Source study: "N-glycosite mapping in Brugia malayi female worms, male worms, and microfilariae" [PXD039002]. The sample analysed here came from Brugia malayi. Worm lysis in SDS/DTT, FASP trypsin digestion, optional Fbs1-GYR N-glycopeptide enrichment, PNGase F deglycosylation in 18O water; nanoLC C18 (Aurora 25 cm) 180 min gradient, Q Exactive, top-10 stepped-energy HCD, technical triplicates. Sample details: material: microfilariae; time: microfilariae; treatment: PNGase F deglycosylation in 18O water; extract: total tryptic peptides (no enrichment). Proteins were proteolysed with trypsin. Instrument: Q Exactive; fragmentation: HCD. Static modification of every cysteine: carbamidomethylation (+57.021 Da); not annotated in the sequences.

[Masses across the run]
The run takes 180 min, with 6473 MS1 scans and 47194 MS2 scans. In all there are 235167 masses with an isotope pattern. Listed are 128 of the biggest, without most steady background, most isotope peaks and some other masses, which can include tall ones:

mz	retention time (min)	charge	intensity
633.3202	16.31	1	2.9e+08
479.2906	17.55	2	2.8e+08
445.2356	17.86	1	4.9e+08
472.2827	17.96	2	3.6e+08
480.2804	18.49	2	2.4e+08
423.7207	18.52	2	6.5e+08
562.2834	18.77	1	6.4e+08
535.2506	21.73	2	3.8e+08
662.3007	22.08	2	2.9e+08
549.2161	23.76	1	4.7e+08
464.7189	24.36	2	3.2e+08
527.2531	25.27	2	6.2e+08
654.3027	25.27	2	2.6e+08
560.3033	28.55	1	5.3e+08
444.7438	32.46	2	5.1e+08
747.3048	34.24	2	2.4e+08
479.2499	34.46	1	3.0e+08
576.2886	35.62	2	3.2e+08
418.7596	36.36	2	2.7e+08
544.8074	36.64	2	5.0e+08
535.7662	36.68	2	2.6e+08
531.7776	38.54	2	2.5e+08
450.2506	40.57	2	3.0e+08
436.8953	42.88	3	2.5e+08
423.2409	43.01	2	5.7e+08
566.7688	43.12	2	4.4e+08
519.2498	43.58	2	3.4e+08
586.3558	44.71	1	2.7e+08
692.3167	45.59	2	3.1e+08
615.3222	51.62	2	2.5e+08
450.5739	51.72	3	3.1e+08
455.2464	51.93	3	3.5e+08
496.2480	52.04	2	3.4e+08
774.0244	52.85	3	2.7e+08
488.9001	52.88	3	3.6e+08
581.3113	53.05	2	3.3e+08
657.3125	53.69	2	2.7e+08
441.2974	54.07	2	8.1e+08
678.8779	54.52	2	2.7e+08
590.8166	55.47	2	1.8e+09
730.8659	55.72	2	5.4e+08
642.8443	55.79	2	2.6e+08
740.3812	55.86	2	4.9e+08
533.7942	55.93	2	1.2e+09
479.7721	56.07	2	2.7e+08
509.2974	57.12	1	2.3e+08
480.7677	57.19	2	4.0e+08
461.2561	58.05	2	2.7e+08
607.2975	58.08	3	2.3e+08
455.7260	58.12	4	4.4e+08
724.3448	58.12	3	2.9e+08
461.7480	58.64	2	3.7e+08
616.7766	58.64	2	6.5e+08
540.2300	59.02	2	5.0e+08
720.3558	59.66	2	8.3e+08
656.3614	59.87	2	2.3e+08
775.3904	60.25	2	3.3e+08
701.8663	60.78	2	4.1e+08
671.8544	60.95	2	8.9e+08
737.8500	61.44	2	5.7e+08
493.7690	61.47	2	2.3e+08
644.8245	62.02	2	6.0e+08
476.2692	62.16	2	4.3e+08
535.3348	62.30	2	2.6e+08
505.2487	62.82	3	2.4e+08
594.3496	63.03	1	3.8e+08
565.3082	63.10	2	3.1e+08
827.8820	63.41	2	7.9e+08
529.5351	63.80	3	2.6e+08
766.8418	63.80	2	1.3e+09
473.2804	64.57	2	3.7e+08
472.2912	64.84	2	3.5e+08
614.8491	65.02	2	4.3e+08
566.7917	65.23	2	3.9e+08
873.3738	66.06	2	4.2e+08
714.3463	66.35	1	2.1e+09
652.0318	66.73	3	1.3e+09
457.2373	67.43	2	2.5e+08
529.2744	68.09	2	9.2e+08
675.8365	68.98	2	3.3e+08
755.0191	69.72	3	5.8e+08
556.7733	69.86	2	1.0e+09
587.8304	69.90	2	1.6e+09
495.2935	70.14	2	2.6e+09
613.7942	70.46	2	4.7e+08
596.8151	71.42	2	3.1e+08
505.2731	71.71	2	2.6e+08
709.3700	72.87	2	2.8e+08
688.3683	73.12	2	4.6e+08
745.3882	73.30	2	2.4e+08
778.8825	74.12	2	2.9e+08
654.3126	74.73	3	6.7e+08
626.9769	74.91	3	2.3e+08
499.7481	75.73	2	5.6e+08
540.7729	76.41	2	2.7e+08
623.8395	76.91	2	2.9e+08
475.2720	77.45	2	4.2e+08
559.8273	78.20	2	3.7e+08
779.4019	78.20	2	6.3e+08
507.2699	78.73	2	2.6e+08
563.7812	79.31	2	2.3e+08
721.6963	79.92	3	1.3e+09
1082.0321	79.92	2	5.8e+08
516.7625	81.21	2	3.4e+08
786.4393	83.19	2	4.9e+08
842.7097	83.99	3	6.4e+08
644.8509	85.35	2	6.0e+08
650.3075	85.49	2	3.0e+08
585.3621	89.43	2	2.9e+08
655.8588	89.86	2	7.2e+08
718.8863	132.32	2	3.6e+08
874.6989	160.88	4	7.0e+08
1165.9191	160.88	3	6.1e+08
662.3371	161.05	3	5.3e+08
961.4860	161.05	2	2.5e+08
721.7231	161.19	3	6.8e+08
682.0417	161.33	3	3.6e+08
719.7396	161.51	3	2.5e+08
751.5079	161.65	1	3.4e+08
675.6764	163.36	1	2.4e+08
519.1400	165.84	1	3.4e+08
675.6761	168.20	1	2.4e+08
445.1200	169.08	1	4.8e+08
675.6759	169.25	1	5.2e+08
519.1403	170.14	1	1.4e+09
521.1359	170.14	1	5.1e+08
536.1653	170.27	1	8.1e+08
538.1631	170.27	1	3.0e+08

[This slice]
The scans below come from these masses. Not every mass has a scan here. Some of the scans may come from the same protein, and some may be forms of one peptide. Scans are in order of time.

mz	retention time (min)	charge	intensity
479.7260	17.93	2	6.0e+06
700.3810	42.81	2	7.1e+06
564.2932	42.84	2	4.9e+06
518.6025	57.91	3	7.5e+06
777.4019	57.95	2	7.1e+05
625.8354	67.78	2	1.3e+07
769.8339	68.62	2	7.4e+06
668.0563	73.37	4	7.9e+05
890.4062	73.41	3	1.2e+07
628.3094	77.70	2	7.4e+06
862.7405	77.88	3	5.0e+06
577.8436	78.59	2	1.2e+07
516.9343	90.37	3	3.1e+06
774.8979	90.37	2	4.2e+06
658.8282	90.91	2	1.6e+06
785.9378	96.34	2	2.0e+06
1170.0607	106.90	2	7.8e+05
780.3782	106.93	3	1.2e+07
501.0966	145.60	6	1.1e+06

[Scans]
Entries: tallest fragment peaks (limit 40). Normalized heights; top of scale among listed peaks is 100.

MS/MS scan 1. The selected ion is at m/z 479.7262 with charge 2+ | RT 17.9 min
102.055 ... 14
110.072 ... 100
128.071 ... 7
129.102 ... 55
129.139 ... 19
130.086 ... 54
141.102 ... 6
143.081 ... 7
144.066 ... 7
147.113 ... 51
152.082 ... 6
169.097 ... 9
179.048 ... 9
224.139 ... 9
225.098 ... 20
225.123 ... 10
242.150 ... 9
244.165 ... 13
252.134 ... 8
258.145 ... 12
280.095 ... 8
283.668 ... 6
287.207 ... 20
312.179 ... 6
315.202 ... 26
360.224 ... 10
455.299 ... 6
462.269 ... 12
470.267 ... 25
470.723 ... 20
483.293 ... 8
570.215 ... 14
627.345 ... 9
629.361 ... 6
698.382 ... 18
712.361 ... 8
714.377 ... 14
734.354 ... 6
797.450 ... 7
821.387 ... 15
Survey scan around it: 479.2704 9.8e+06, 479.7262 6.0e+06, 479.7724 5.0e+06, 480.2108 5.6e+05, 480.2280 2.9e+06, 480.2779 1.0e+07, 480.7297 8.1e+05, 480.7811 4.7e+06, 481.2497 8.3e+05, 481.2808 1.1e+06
Fragment annotation: 102.06 Imm-E; 110.07 Imm-H; 129.10 y(1)-H2O; 130.09 y(1)-NH3; 147.11 y(1); 225.10 b(2); 258.15 y(2)-H2O; 470.72 prec-H2O 2+; 570.22 b(5); 734.35 y(6); 821.39 y(7)
Top candidate: HSSEELEK
Estimated probability: 0.99
Runners-up: n/a
From: BMA-UNC-84 (Bma-unc-84, A0A0K0JE69)

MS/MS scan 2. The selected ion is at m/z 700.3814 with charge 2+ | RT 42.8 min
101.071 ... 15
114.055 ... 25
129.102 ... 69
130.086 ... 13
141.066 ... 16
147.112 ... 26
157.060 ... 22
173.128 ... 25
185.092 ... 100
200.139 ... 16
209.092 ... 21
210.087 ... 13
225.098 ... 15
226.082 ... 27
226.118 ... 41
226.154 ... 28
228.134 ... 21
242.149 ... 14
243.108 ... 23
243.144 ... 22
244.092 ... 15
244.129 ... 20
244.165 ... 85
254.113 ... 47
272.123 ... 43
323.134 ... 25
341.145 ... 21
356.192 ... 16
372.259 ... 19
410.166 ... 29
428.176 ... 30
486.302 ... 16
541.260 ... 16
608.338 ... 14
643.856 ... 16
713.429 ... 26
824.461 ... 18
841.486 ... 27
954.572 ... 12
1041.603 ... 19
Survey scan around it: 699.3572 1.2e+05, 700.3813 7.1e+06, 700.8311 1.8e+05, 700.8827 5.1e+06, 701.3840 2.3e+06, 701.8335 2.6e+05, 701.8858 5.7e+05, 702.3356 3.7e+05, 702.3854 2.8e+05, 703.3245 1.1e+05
Fragment annotation: 101.07 Imm-Q; 114.06 b(1); 129.10 y(1)-H2O; 130.09 y(1)-NH3; 147.11 y(1); 185.09 b(2); 200.14 int NL-CO; 226.15 y(2)-H2O; 228.13 int NL; 242.15 int IQ; 243.11 int QN; 243.14 int NK; 244.13 a(3); 244.17 y(2); 254.11 b(3)-H2O; 272.12 b(3); 341.15 b(4)-H2O; 356.19 int IQN; 372.26 y(3); 428.18 b(5)-H2O; 486.30 y(4); 541.26 b(6)-H2O; 608.34 y(11) 2+; 643.86 y(12) 2+; 713.43 y(6); 824.46 y(7)-NH3; 841.49 y(7); 954.57 y(8); 1041.60 y(9)
Top candidate: [Acetyl]-AASSSIQNLNKPK
Estimated probability: 0.99
Runners-up: n/a
From: Mannosyltransferase (bma-pigb-1, A0A0H5S0C3)

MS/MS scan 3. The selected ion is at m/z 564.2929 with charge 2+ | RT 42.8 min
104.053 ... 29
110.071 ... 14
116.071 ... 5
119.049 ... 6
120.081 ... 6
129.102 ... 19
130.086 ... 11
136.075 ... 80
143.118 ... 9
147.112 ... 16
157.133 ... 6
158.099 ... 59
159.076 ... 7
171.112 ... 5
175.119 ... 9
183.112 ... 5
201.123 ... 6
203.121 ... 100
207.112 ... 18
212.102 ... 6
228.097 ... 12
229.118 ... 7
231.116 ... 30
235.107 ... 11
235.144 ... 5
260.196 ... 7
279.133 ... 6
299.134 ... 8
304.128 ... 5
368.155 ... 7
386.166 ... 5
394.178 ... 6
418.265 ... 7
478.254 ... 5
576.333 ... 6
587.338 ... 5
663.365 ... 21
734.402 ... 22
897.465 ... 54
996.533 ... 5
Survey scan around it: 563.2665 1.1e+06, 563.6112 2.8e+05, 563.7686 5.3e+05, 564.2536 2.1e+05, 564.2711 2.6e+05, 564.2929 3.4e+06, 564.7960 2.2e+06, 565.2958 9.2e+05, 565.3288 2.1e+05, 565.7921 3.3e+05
Fragment annotation: 104.05 Imm-M; 129.10 y(1)-H2O; 130.09 y(1)-NH3; 136.08 Imm-Y; 147.11 y(1); 159.08 int AS; 203.12 a(2); 207.11 int YA-CO; 231.12 b(2); 235.11 int YA; 260.20 y(2); 394.18 b(3); 418.27 y(4); 576.33 y(6); 663.37 y(7); 734.40 y(8); 897.47 y(9); 996.53 y(10)
Top candidate: MVYASSASAIK
Estimated probability: 0.99
Runners-up: n/a
From: Actin-depolymerizing factor 1, putative (Bm636, A0A0K0JMU6)

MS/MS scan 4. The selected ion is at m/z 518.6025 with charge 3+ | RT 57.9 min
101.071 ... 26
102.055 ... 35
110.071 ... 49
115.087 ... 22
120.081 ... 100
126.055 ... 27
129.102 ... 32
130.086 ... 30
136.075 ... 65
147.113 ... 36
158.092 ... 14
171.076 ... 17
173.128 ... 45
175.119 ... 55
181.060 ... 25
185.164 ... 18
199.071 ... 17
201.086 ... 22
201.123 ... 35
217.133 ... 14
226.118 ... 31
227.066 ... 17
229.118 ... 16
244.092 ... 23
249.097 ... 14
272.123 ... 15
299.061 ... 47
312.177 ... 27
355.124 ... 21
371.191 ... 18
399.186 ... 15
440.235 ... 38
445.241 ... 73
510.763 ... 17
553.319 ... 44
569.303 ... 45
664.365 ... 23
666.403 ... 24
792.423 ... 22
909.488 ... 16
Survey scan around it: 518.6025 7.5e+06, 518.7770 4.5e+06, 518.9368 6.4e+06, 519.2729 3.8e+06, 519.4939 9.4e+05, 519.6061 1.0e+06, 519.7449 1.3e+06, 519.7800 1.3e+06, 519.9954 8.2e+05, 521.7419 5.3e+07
Fragment annotation: 101.07 Imm-Q; 102.06 a(1); 110.07 Imm-H; 158.09 y(1)-NH3; 175.12 y(1); 199.07 b(2)-H2O; 312.18 y(2); 399.19 b(4)-H2O; 440.24 y(3); 510.76 y(8)-H2O 2+; 553.32 y(4); 569.30 y(9) 2+; 666.40 y(5); 909.49 y(7)
Top candidate: ESSLVEDQLLQHR
Estimated probability: 0.99
Runners-up: n/a
From: BMA-UNC-84 (Bma-unc-84, A0A0K0JE69)

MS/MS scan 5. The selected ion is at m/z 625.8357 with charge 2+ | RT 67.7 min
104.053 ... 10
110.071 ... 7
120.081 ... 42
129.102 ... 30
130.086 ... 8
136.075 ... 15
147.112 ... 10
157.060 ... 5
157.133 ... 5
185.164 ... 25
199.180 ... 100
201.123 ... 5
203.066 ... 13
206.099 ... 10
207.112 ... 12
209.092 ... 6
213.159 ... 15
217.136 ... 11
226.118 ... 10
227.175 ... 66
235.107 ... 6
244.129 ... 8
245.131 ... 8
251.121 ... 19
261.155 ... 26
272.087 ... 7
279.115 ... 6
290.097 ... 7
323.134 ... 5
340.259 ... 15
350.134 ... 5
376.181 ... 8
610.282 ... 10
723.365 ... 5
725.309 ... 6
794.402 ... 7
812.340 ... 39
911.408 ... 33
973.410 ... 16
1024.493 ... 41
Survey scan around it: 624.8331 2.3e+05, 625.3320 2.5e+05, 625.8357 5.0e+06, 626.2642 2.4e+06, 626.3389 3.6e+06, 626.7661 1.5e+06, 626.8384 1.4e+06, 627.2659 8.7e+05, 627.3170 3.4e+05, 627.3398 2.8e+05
Fragment annotation: 120.08 Imm-F; 129.10 y(1)-H2O; 130.09 y(1)-NH3; 147.11 y(1); 185.16 int IV-CO; 199.18 a(2); 203.07 int SD; 207.11 int SF-CO; 213.16 int IV; 227.18 b(2); 235.11 int SF; 244.13 y(2)-NH3; 261.16 y(2); 272.09 int SDS-H2O; 290.10 int SDS; 340.26 b(3); 350.13 int DSF; 376.18 y(3); 610.28 y(5); 725.31 y(6); 812.34 y(7); 911.41 y(8); 1024.49 y(9)
Top candidate: LIIVSDSFDNK
Estimated probability: 0.99
Runners-up: n/a
From: Bm5749 (Bm5749, A0A0I9N866)

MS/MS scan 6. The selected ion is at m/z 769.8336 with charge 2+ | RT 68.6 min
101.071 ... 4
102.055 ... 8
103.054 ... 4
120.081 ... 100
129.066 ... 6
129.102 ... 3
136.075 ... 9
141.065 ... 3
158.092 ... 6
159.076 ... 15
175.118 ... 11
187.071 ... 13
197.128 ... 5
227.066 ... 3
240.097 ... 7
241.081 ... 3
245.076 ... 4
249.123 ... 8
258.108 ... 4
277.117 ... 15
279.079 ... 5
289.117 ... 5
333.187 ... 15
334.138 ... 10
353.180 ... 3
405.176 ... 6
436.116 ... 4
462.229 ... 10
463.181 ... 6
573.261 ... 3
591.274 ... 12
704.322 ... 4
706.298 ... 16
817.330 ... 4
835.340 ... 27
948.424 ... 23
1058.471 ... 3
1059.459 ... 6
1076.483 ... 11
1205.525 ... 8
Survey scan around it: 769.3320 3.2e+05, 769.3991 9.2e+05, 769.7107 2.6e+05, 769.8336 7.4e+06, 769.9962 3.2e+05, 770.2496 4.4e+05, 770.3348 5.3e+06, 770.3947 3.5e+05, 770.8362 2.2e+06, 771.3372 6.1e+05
Fragment annotation: 101.07 Imm-Q; 102.06 Imm-E; 120.08 Imm-F; 158.09 y(1)-NH3; 159.08 a(2); 175.12 y(1); 187.07 b(2); 227.07 int ED-H2O; 240.10 int EQ-H2O; 245.08 int ED; 249.12 int FE-CO; 258.11 int EQ; 277.12 int FE; 333.19 y(3); 334.14 b(3); 405.18 int FEQ; 462.23 y(4); 463.18 b(4); 573.26 y(5)-H2O; 591.27 y(5); 704.32 b(6); 706.30 y(6); 817.33 y(7)-H2O; 835.34 y(7); 948.42 y(8); 1058.47 y(9)-H2O; 1059.46 y(9)-NH3; 1076.48 y(9); 1205.53 y(10)
Top candidate: DAFEQLEDEEGTR
Estimated probability: 0.99
Runners-up: n/a
From: Mannosyltransferase (bma-pigb-1, A0A0H5S0C3)

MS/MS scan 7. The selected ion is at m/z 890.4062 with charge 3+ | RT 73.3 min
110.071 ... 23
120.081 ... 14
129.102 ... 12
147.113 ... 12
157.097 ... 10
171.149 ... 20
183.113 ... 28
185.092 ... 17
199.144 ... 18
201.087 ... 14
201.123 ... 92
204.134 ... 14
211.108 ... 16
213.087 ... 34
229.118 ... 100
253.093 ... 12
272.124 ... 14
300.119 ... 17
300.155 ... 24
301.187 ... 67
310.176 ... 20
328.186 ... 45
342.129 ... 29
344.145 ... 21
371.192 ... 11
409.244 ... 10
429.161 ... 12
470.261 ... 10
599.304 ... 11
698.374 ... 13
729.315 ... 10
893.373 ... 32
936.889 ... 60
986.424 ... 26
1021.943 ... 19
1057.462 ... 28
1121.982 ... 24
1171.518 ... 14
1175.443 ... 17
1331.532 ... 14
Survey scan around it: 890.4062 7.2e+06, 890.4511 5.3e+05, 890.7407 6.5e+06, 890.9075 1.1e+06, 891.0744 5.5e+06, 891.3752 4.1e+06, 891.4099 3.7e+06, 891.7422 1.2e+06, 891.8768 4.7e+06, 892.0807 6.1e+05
Fragment annotation: 110.07 Imm-H; 129.10 y(1)-H2O; 147.11 y(1); 157.10 int GV; 171.15 int VV-CO; 185.09 int SP; 199.14 int VV; 201.09 int EA; 201.12 a(2); 211.11 b(2)-H2O; 213.09 int PD; 229.12 b(2); 253.09 int DH; 272.12 int EAA; 300.12 int SPD; 300.16 int VEA; 310.18 b(3)-H2O; 328.19 b(3); 342.13 int PDE; 371.19 int VEAA; 409.24 b(4)-H2O; 429.16 int SPDE; 698.37 b(7); 729.32 y(6); 893.37 y(16) 2+; 936.89 y(17) 2+; 986.42 y(18) 2+; 1021.94 y(19) 2+; 1057.46 y(20) 2+; 1121.98 y(21) 2+; 1171.52 y(22) 2+; 1175.44 y(10); 1331.53 y(12)
Top candidate: EVVVEAAVSPDELGVTDDDHDENSK
Estimated probability: 0.99
Runners-up: n/a
From: Actin-depolymerizing factor 1, putative (Bm636, A0A0K0JMU6)

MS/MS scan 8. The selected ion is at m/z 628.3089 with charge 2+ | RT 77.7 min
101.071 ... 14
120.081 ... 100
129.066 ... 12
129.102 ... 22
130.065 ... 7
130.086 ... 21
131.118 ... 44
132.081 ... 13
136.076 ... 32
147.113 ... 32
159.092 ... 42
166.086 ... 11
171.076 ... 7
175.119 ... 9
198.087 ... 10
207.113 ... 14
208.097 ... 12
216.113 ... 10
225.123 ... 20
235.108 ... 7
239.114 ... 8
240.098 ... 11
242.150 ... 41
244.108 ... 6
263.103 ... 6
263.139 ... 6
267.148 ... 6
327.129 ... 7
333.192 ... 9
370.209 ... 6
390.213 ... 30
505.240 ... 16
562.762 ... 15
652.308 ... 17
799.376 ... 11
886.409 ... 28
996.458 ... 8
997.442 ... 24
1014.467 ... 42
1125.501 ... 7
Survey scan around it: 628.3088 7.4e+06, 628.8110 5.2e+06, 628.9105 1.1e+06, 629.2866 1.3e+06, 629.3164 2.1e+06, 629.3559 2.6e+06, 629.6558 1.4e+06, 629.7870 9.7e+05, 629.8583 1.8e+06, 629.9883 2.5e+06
Fragment annotation: 101.07 Imm-Q; 120.08 Imm-F; 129.10 y(1)-H2O; 130.09 y(1)-NH3; 147.11 y(1); 159.09 Imm-W; 207.11 int SF-CO; 216.11 int GW-CO; 225.12 b(2)-NH3; 235.11 int SF; 242.15 b(2); 244.11 int GW; 263.10 int FD; 333.19 y(2); 370.21 b(3); 390.21 y(3); 505.24 y(4); 562.76 y(9)-H2O 2+; 652.31 y(5); 799.38 y(6); 886.41 y(7); 996.46 y(8)-H2O; 997.44 y(8)-NH3; 1014.47 y(8); 1125.50 y(9)-NH3
Top candidate: IQQSFFDGWK
Estimated probability: 0.99
Runners-up: n/a
From: BMA-UNC-84 (Bma-unc-84, A0A0K0JE69)

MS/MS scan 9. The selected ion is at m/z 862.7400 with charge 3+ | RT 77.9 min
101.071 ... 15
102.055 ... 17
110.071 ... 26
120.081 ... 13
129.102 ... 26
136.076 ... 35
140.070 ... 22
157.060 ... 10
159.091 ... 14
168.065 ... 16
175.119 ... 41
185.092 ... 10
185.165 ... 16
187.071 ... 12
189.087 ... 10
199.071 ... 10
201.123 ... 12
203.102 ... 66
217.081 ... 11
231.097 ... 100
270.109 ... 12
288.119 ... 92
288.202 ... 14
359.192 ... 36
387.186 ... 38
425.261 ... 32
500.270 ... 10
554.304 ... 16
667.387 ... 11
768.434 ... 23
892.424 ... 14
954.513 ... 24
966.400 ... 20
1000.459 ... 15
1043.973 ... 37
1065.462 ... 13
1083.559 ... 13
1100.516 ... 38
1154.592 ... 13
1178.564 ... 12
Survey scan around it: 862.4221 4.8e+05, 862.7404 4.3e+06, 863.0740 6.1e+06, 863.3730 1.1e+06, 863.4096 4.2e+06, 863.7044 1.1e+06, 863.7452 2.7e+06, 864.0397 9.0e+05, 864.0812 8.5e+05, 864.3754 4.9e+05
Fragment annotation: 101.07 Imm-Q; 102.06 Imm-E; 110.07 Imm-H; 159.09 Imm-W; 175.12 y(1); 187.07 int EG; 189.09 int SE-CO; 199.07 int SE-H2O; 201.12 int IS; 203.10 a(2); 217.08 int SE; 231.10 b(2); 270.11 b(3)-H2O; 288.12 b(3); 288.20 y(2); 359.19 a(4); 387.19 b(4); 425.26 y(3); 500.27 b(5); 554.30 y(4); 667.39 y(5); 768.43 y(6); 892.42 y(15) 2+; 954.51 y(7); 1000.46 y(17) 2+; 1043.97 y(18) 2+; 1083.56 y(8); 1100.52 y(19) 2+; 1154.59 y(9); 1178.56 y(21) 2+
Top candidate: TEGVISSEGSNDQQAEWTLEHLR
Estimated probability: 0.99
Runners-up: n/a
From: BMA-UNC-84 (Bma-unc-84, A0A0K0JE69)

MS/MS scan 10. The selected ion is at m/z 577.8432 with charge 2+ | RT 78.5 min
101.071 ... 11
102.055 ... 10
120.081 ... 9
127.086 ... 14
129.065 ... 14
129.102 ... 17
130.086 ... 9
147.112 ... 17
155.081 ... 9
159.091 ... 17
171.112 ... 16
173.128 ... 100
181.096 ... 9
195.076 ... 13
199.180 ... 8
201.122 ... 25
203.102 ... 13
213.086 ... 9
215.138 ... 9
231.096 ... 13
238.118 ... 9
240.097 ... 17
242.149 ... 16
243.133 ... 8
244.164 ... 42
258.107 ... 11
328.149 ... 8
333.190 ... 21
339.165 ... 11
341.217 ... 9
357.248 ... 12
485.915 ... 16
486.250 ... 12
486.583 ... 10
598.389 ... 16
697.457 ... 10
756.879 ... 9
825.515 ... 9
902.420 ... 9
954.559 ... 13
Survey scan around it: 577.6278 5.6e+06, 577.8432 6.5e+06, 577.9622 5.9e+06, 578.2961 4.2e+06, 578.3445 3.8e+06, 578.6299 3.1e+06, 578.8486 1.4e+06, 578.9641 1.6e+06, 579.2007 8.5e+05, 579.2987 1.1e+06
Fragment annotation: 101.07 Imm-Q; 102.06 Imm-E; 129.10 y(1)-H2O; 130.09 y(1)-NH3; 147.11 y(1); 173.13 a(2); 201.12 b(2); 215.14 int LE-CO; 240.10 int EQ-H2O; 242.15 int LQ; 243.13 int LE; 244.16 y(2); 258.11 int EQ; 341.22 int QVL; 357.25 y(3); 598.39 y(5); 697.46 y(6); 825.52 y(7); 954.56 y(8)
Top candidate: SLEQVLQLPK
Estimated probability: 0.99
Runners-up: n/a
From: BMA-UNC-84 (Bma-unc-84, A0A0K0JE69)

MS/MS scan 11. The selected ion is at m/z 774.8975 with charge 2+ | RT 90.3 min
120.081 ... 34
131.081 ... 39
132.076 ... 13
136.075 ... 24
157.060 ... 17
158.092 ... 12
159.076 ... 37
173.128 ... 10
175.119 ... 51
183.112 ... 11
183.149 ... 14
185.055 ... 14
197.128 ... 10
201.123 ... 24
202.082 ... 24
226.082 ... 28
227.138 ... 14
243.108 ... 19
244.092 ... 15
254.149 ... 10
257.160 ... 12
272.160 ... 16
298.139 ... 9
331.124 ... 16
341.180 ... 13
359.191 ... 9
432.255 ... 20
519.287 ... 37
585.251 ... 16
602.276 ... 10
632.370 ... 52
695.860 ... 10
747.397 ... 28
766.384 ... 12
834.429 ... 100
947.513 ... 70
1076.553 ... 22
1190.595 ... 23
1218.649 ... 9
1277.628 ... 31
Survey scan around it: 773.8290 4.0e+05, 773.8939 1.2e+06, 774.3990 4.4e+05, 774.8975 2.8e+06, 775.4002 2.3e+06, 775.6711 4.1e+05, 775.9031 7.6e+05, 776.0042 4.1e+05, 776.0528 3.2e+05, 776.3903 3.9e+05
Fragment annotation: 131.08 a(2); 158.09 y(1)-NH3; 159.08 b(2); 173.13 int LS-CO; 175.12 y(1); 183.11 int LS-H2O; 201.12 int LS; 202.08 int SN; 226.08 int NE-H2O; 244.09 int NE; 254.15 b(3)-H2O; 257.16 y(2)-NH3; 272.16 b(3); 331.12 int SNE; 341.18 b(4)-H2O; 359.19 b(4); 432.26 y(4); 519.29 y(5); 585.25 b(6)-NH3; 602.28 b(6); 632.37 y(6); 695.86 y(13) 2+; 747.40 y(7); 766.38 prec-NH3 2+; 834.43 y(8); 947.51 y(9); 1076.55 y(10); 1190.60 y(11); 1277.63 y(12)
Top candidate: SALSNELSDLSSAVR
Estimated probability: 0.99
Runners-up: n/a
From: BMA-UNC-84 (Bma-unc-84, A0A0K0JE69)

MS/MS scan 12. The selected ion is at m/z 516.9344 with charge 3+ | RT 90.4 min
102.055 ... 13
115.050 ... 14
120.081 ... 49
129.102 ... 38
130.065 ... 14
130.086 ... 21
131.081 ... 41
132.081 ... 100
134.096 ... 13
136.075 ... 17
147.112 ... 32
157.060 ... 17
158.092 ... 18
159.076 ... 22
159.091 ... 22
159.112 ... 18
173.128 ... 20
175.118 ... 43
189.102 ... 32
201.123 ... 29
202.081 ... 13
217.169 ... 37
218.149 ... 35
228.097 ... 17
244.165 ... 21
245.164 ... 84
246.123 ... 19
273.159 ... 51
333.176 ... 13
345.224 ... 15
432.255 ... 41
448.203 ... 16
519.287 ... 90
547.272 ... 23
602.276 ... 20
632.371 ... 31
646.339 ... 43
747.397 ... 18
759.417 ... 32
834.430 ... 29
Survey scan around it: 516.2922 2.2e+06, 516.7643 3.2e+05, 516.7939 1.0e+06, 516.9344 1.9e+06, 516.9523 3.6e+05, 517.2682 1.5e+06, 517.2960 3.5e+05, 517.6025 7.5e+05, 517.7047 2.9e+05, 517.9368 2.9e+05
Same neutral mass as scan 11, at another charge and at about the same time. Shared peaks include that scan's b(2), b(6), y(1), y(4), y(5), y(6), y(7) and y(8).
Fragment annotation: 102.06 Imm-E; 131.08 a(2); 158.09 y(1)-NH3; 159.08 b(2); 175.12 y(1); 244.17 a(3); 345.22 y(3); 432.26 y(4); 519.29 y(5); 602.28 b(6); 632.37 y(6); 747.40 y(7); 834.43 y(8)
Top candidate: SALSNELSDLSSAVR
Estimated probability: 0.99
Runners-up: n/a
From: BMA-UNC-84 (Bma-unc-84, A0A0K0JE69)

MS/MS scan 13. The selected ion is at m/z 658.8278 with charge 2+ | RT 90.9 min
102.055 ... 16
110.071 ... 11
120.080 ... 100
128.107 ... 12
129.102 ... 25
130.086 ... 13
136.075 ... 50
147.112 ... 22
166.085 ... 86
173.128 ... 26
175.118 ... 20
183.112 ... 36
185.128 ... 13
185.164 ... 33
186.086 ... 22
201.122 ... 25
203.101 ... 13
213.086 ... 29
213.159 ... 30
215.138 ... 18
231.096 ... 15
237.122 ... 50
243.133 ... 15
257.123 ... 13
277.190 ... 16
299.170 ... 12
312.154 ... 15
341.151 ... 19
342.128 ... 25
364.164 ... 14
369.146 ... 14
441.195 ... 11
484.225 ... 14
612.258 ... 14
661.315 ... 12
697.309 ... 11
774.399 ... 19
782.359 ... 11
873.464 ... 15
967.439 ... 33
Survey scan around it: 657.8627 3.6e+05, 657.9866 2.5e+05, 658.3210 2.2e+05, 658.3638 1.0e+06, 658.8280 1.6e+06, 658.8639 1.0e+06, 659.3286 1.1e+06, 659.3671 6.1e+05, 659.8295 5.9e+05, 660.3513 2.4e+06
Fragment annotation: nothing assigned
Top candidate: unknown

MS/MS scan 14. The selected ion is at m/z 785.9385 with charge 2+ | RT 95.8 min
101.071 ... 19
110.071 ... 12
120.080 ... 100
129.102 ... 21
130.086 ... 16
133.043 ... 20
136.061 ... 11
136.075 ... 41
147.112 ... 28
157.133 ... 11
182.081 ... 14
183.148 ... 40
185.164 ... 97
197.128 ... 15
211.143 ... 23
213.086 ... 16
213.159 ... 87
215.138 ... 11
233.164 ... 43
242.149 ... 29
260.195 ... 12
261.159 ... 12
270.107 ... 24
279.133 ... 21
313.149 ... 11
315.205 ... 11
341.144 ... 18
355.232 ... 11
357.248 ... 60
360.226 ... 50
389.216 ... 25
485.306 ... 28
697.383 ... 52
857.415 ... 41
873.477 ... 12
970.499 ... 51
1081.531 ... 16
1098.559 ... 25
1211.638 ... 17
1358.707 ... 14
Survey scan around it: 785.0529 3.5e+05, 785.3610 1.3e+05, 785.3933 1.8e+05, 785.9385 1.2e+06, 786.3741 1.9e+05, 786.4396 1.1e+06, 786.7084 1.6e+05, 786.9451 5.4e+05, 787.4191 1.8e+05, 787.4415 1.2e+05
Fragment annotation: 101.07 Imm-Q; 120.08 Imm-F; 129.10 y(1)-H2O; 130.09 y(1)-NH3; 133.04 Imm-C(cam); 147.11 y(1); 183.15 int PI-CO; 185.16 a(2); 211.14 int PI; 213.09 int PD; 213.16 b(2); 233.16 int FI-CO; 242.15 int IQ; 260.20 y(2); 261.16 int FI; 270.11 int PDG; 341.14 int PDGA; 355.23 int IQL; 357.25 y(3); 360.23 b(3); 389.22 int FIQ; 485.31 y(5); 697.38 y(7); 857.42 y(8); 970.50 y(9); 1081.53 y(10)-NH3; 1098.56 y(10); 1211.64 y(11); 1358.71 y(12)
Top candidate: IVFIQLCPDGAPIK
Estimated probability: 0.99
Runners-up: n/a
From: Actin-depolymerizing factor 1, putative (Bm636, A0A0K0JMU6)

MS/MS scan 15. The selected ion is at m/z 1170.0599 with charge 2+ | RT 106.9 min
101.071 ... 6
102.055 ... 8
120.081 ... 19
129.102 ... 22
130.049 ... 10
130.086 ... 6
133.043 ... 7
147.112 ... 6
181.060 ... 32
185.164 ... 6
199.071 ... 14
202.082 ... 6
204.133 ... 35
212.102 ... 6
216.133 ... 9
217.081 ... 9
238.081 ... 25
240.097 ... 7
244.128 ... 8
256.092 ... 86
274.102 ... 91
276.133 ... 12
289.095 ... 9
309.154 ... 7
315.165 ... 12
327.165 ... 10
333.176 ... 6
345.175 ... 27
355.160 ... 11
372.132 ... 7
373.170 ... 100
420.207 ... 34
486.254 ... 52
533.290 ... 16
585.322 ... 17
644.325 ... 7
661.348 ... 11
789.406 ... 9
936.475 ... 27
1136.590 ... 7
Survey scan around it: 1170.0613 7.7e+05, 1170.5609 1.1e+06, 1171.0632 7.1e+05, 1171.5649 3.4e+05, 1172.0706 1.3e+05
Fragment annotation: 101.07 Imm-Q; 102.06 a(1); 120.08 Imm-F; 129.10 y(1)-H2O; 130.05 b(1); 130.09 y(1)-NH3; 133.04 Imm-C(cam); 147.11 y(1); 199.07 b(2)-H2O; 202.08 int NS; 204.13 y(2); 217.08 b(2); 244.13 int SGV; 256.09 b(3)-H2O; 274.10 b(3); 276.13 int FQ; 289.10 int CQ; 315.17 y(3)-H2O; 333.18 y(3); 345.18 a(4); 355.16 b(4)-H2O; 373.17 b(4); 420.21 y(4); 486.25 b(5); 533.29 y(5); 585.32 b(6); 644.33 y(6)-NH3; 661.35 y(6); 789.41 y(7); 936.48 y(8); 1136.59 y(10)
Top candidate: [Acetyl]-SSGVLVNSECQTVFQQLSEGK
Estimated probability: 0.99
Runners-up: n/a
From: Actin-depolymerizing factor 1, putative (Bm636, A0A0K0JMU6)

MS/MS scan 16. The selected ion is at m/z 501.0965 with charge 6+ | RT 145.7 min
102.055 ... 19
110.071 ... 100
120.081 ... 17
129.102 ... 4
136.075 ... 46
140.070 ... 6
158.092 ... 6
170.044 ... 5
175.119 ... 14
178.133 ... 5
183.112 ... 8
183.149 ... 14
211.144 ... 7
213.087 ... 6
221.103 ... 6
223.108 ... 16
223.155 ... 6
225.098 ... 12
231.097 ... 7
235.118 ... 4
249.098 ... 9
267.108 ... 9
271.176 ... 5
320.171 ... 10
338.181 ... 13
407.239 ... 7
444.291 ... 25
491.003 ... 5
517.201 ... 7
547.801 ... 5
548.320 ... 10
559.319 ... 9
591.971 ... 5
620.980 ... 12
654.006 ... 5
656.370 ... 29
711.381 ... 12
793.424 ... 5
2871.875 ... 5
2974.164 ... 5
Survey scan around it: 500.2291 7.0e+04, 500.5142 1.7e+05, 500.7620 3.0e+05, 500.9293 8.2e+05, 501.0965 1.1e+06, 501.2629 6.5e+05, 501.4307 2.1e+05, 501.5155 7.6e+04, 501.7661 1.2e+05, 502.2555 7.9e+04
Fragment annotation: 102.06 Imm-E; 110.07 Imm-H; 136.08 Imm-Y; 158.09 y(1)-NH3; 175.12 y(1); 183.11 b(2)-H2O; 183.15 int PI-CO; 211.14 int PI; 213.09 int PD; 225.10 int SH; 231.10 int TE; 235.12 int HP; 249.10 int EH-H2O; 267.11 int EH; 271.18 y(2)-NH3; 320.17 b(3)-H2O; 338.18 b(3); 444.29 y(4); 517.20 int SYEH; 547.80 y(10) 2+; 548.32 b(5); 559.32 y(5); 591.97 y(15) 3+; 620.98 y(16) 3+; 654.01 y(17) 3+; 656.37 y(6); 711.38 b(6); 793.42 y(7)
Top candidate: LSHPIYVTEVSYEHLHSTLHPDGVLR with an M+2 precursor
Estimated probability: 0.90
Runners-up: n/a
From: BMA-UNC-84 (Bma-unc-84, A0A0K0JE69)

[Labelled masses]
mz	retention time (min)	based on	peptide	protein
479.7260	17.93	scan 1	HSSEELEK	Bma-unc-84
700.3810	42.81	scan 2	[Acetyl]-AASSSIQNLNKPK	bma-pigb-1
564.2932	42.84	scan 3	MVYASSASAIK	Bm636
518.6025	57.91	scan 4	ESSLVEDQLLQHR	Bma-unc-84
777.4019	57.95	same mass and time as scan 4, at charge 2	ESSLVEDQLLQHR	Bma-unc-84
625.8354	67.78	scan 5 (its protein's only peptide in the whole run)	LIIVSDSFDNK	Bm5749 (A0A0I9N866) (rests on one peptide)
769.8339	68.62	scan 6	DAFEQLEDEEGTR	bma-pigb-1
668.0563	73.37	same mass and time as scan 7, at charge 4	EVVVEAAVSPDELGVTDDDHDENSK	Bm636
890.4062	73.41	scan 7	EVVVEAAVSPDELGVTDDDHDENSK	Bm636
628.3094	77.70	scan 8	IQQSFFDGWK	Bma-unc-84
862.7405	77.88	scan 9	TEGVISSEGSNDQQAEWTLEHLR	Bma-unc-84
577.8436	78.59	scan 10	SLEQVLQLPK	Bma-unc-84
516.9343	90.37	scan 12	SALSNELSDLSSAVR	Bma-unc-84
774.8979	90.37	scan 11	SALSNELSDLSSAVR	Bma-unc-84
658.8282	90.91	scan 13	no label	-
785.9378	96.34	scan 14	IVFIQLCPDGAPIK	Bm636
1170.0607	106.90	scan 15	[Acetyl]-SSGVLVNSECQTVFQQLSEGK	Bm636
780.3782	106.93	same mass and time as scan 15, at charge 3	[Acetyl]-SSGVLVNSECQTVFQQLSEGK	Bm636
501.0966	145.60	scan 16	LSHPIYVTEVSYEHLHSTLHPDGVLR with an M+2 precursor	Bma-unc-84

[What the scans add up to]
- Scans 1, 4, 8, 9, 10, 11, 12 and 16: 7 peptides of BMA-UNC-84 (Bma-unc-84, A0A0K0JE69). These scans cover residues 148-155, 544-553, 598-607, 721-743, 792-804, 866-880 and 1041-1066 of its 1142 residues.
- Scans 2 and 6: 2 peptides of Mannosyltransferase (bma-pigb-1, A0A0H5S0C3). These scans cover residues 2-27 of its 645 residues.
- Scans 3, 7, 14 and 15: 4 peptides of Actin-depolymerizing factor 1, putative (Bm636, A0A0K0JMU6). These scans cover residues 2-22, 37-61, 105-118 and 121-131 of its 166 residues.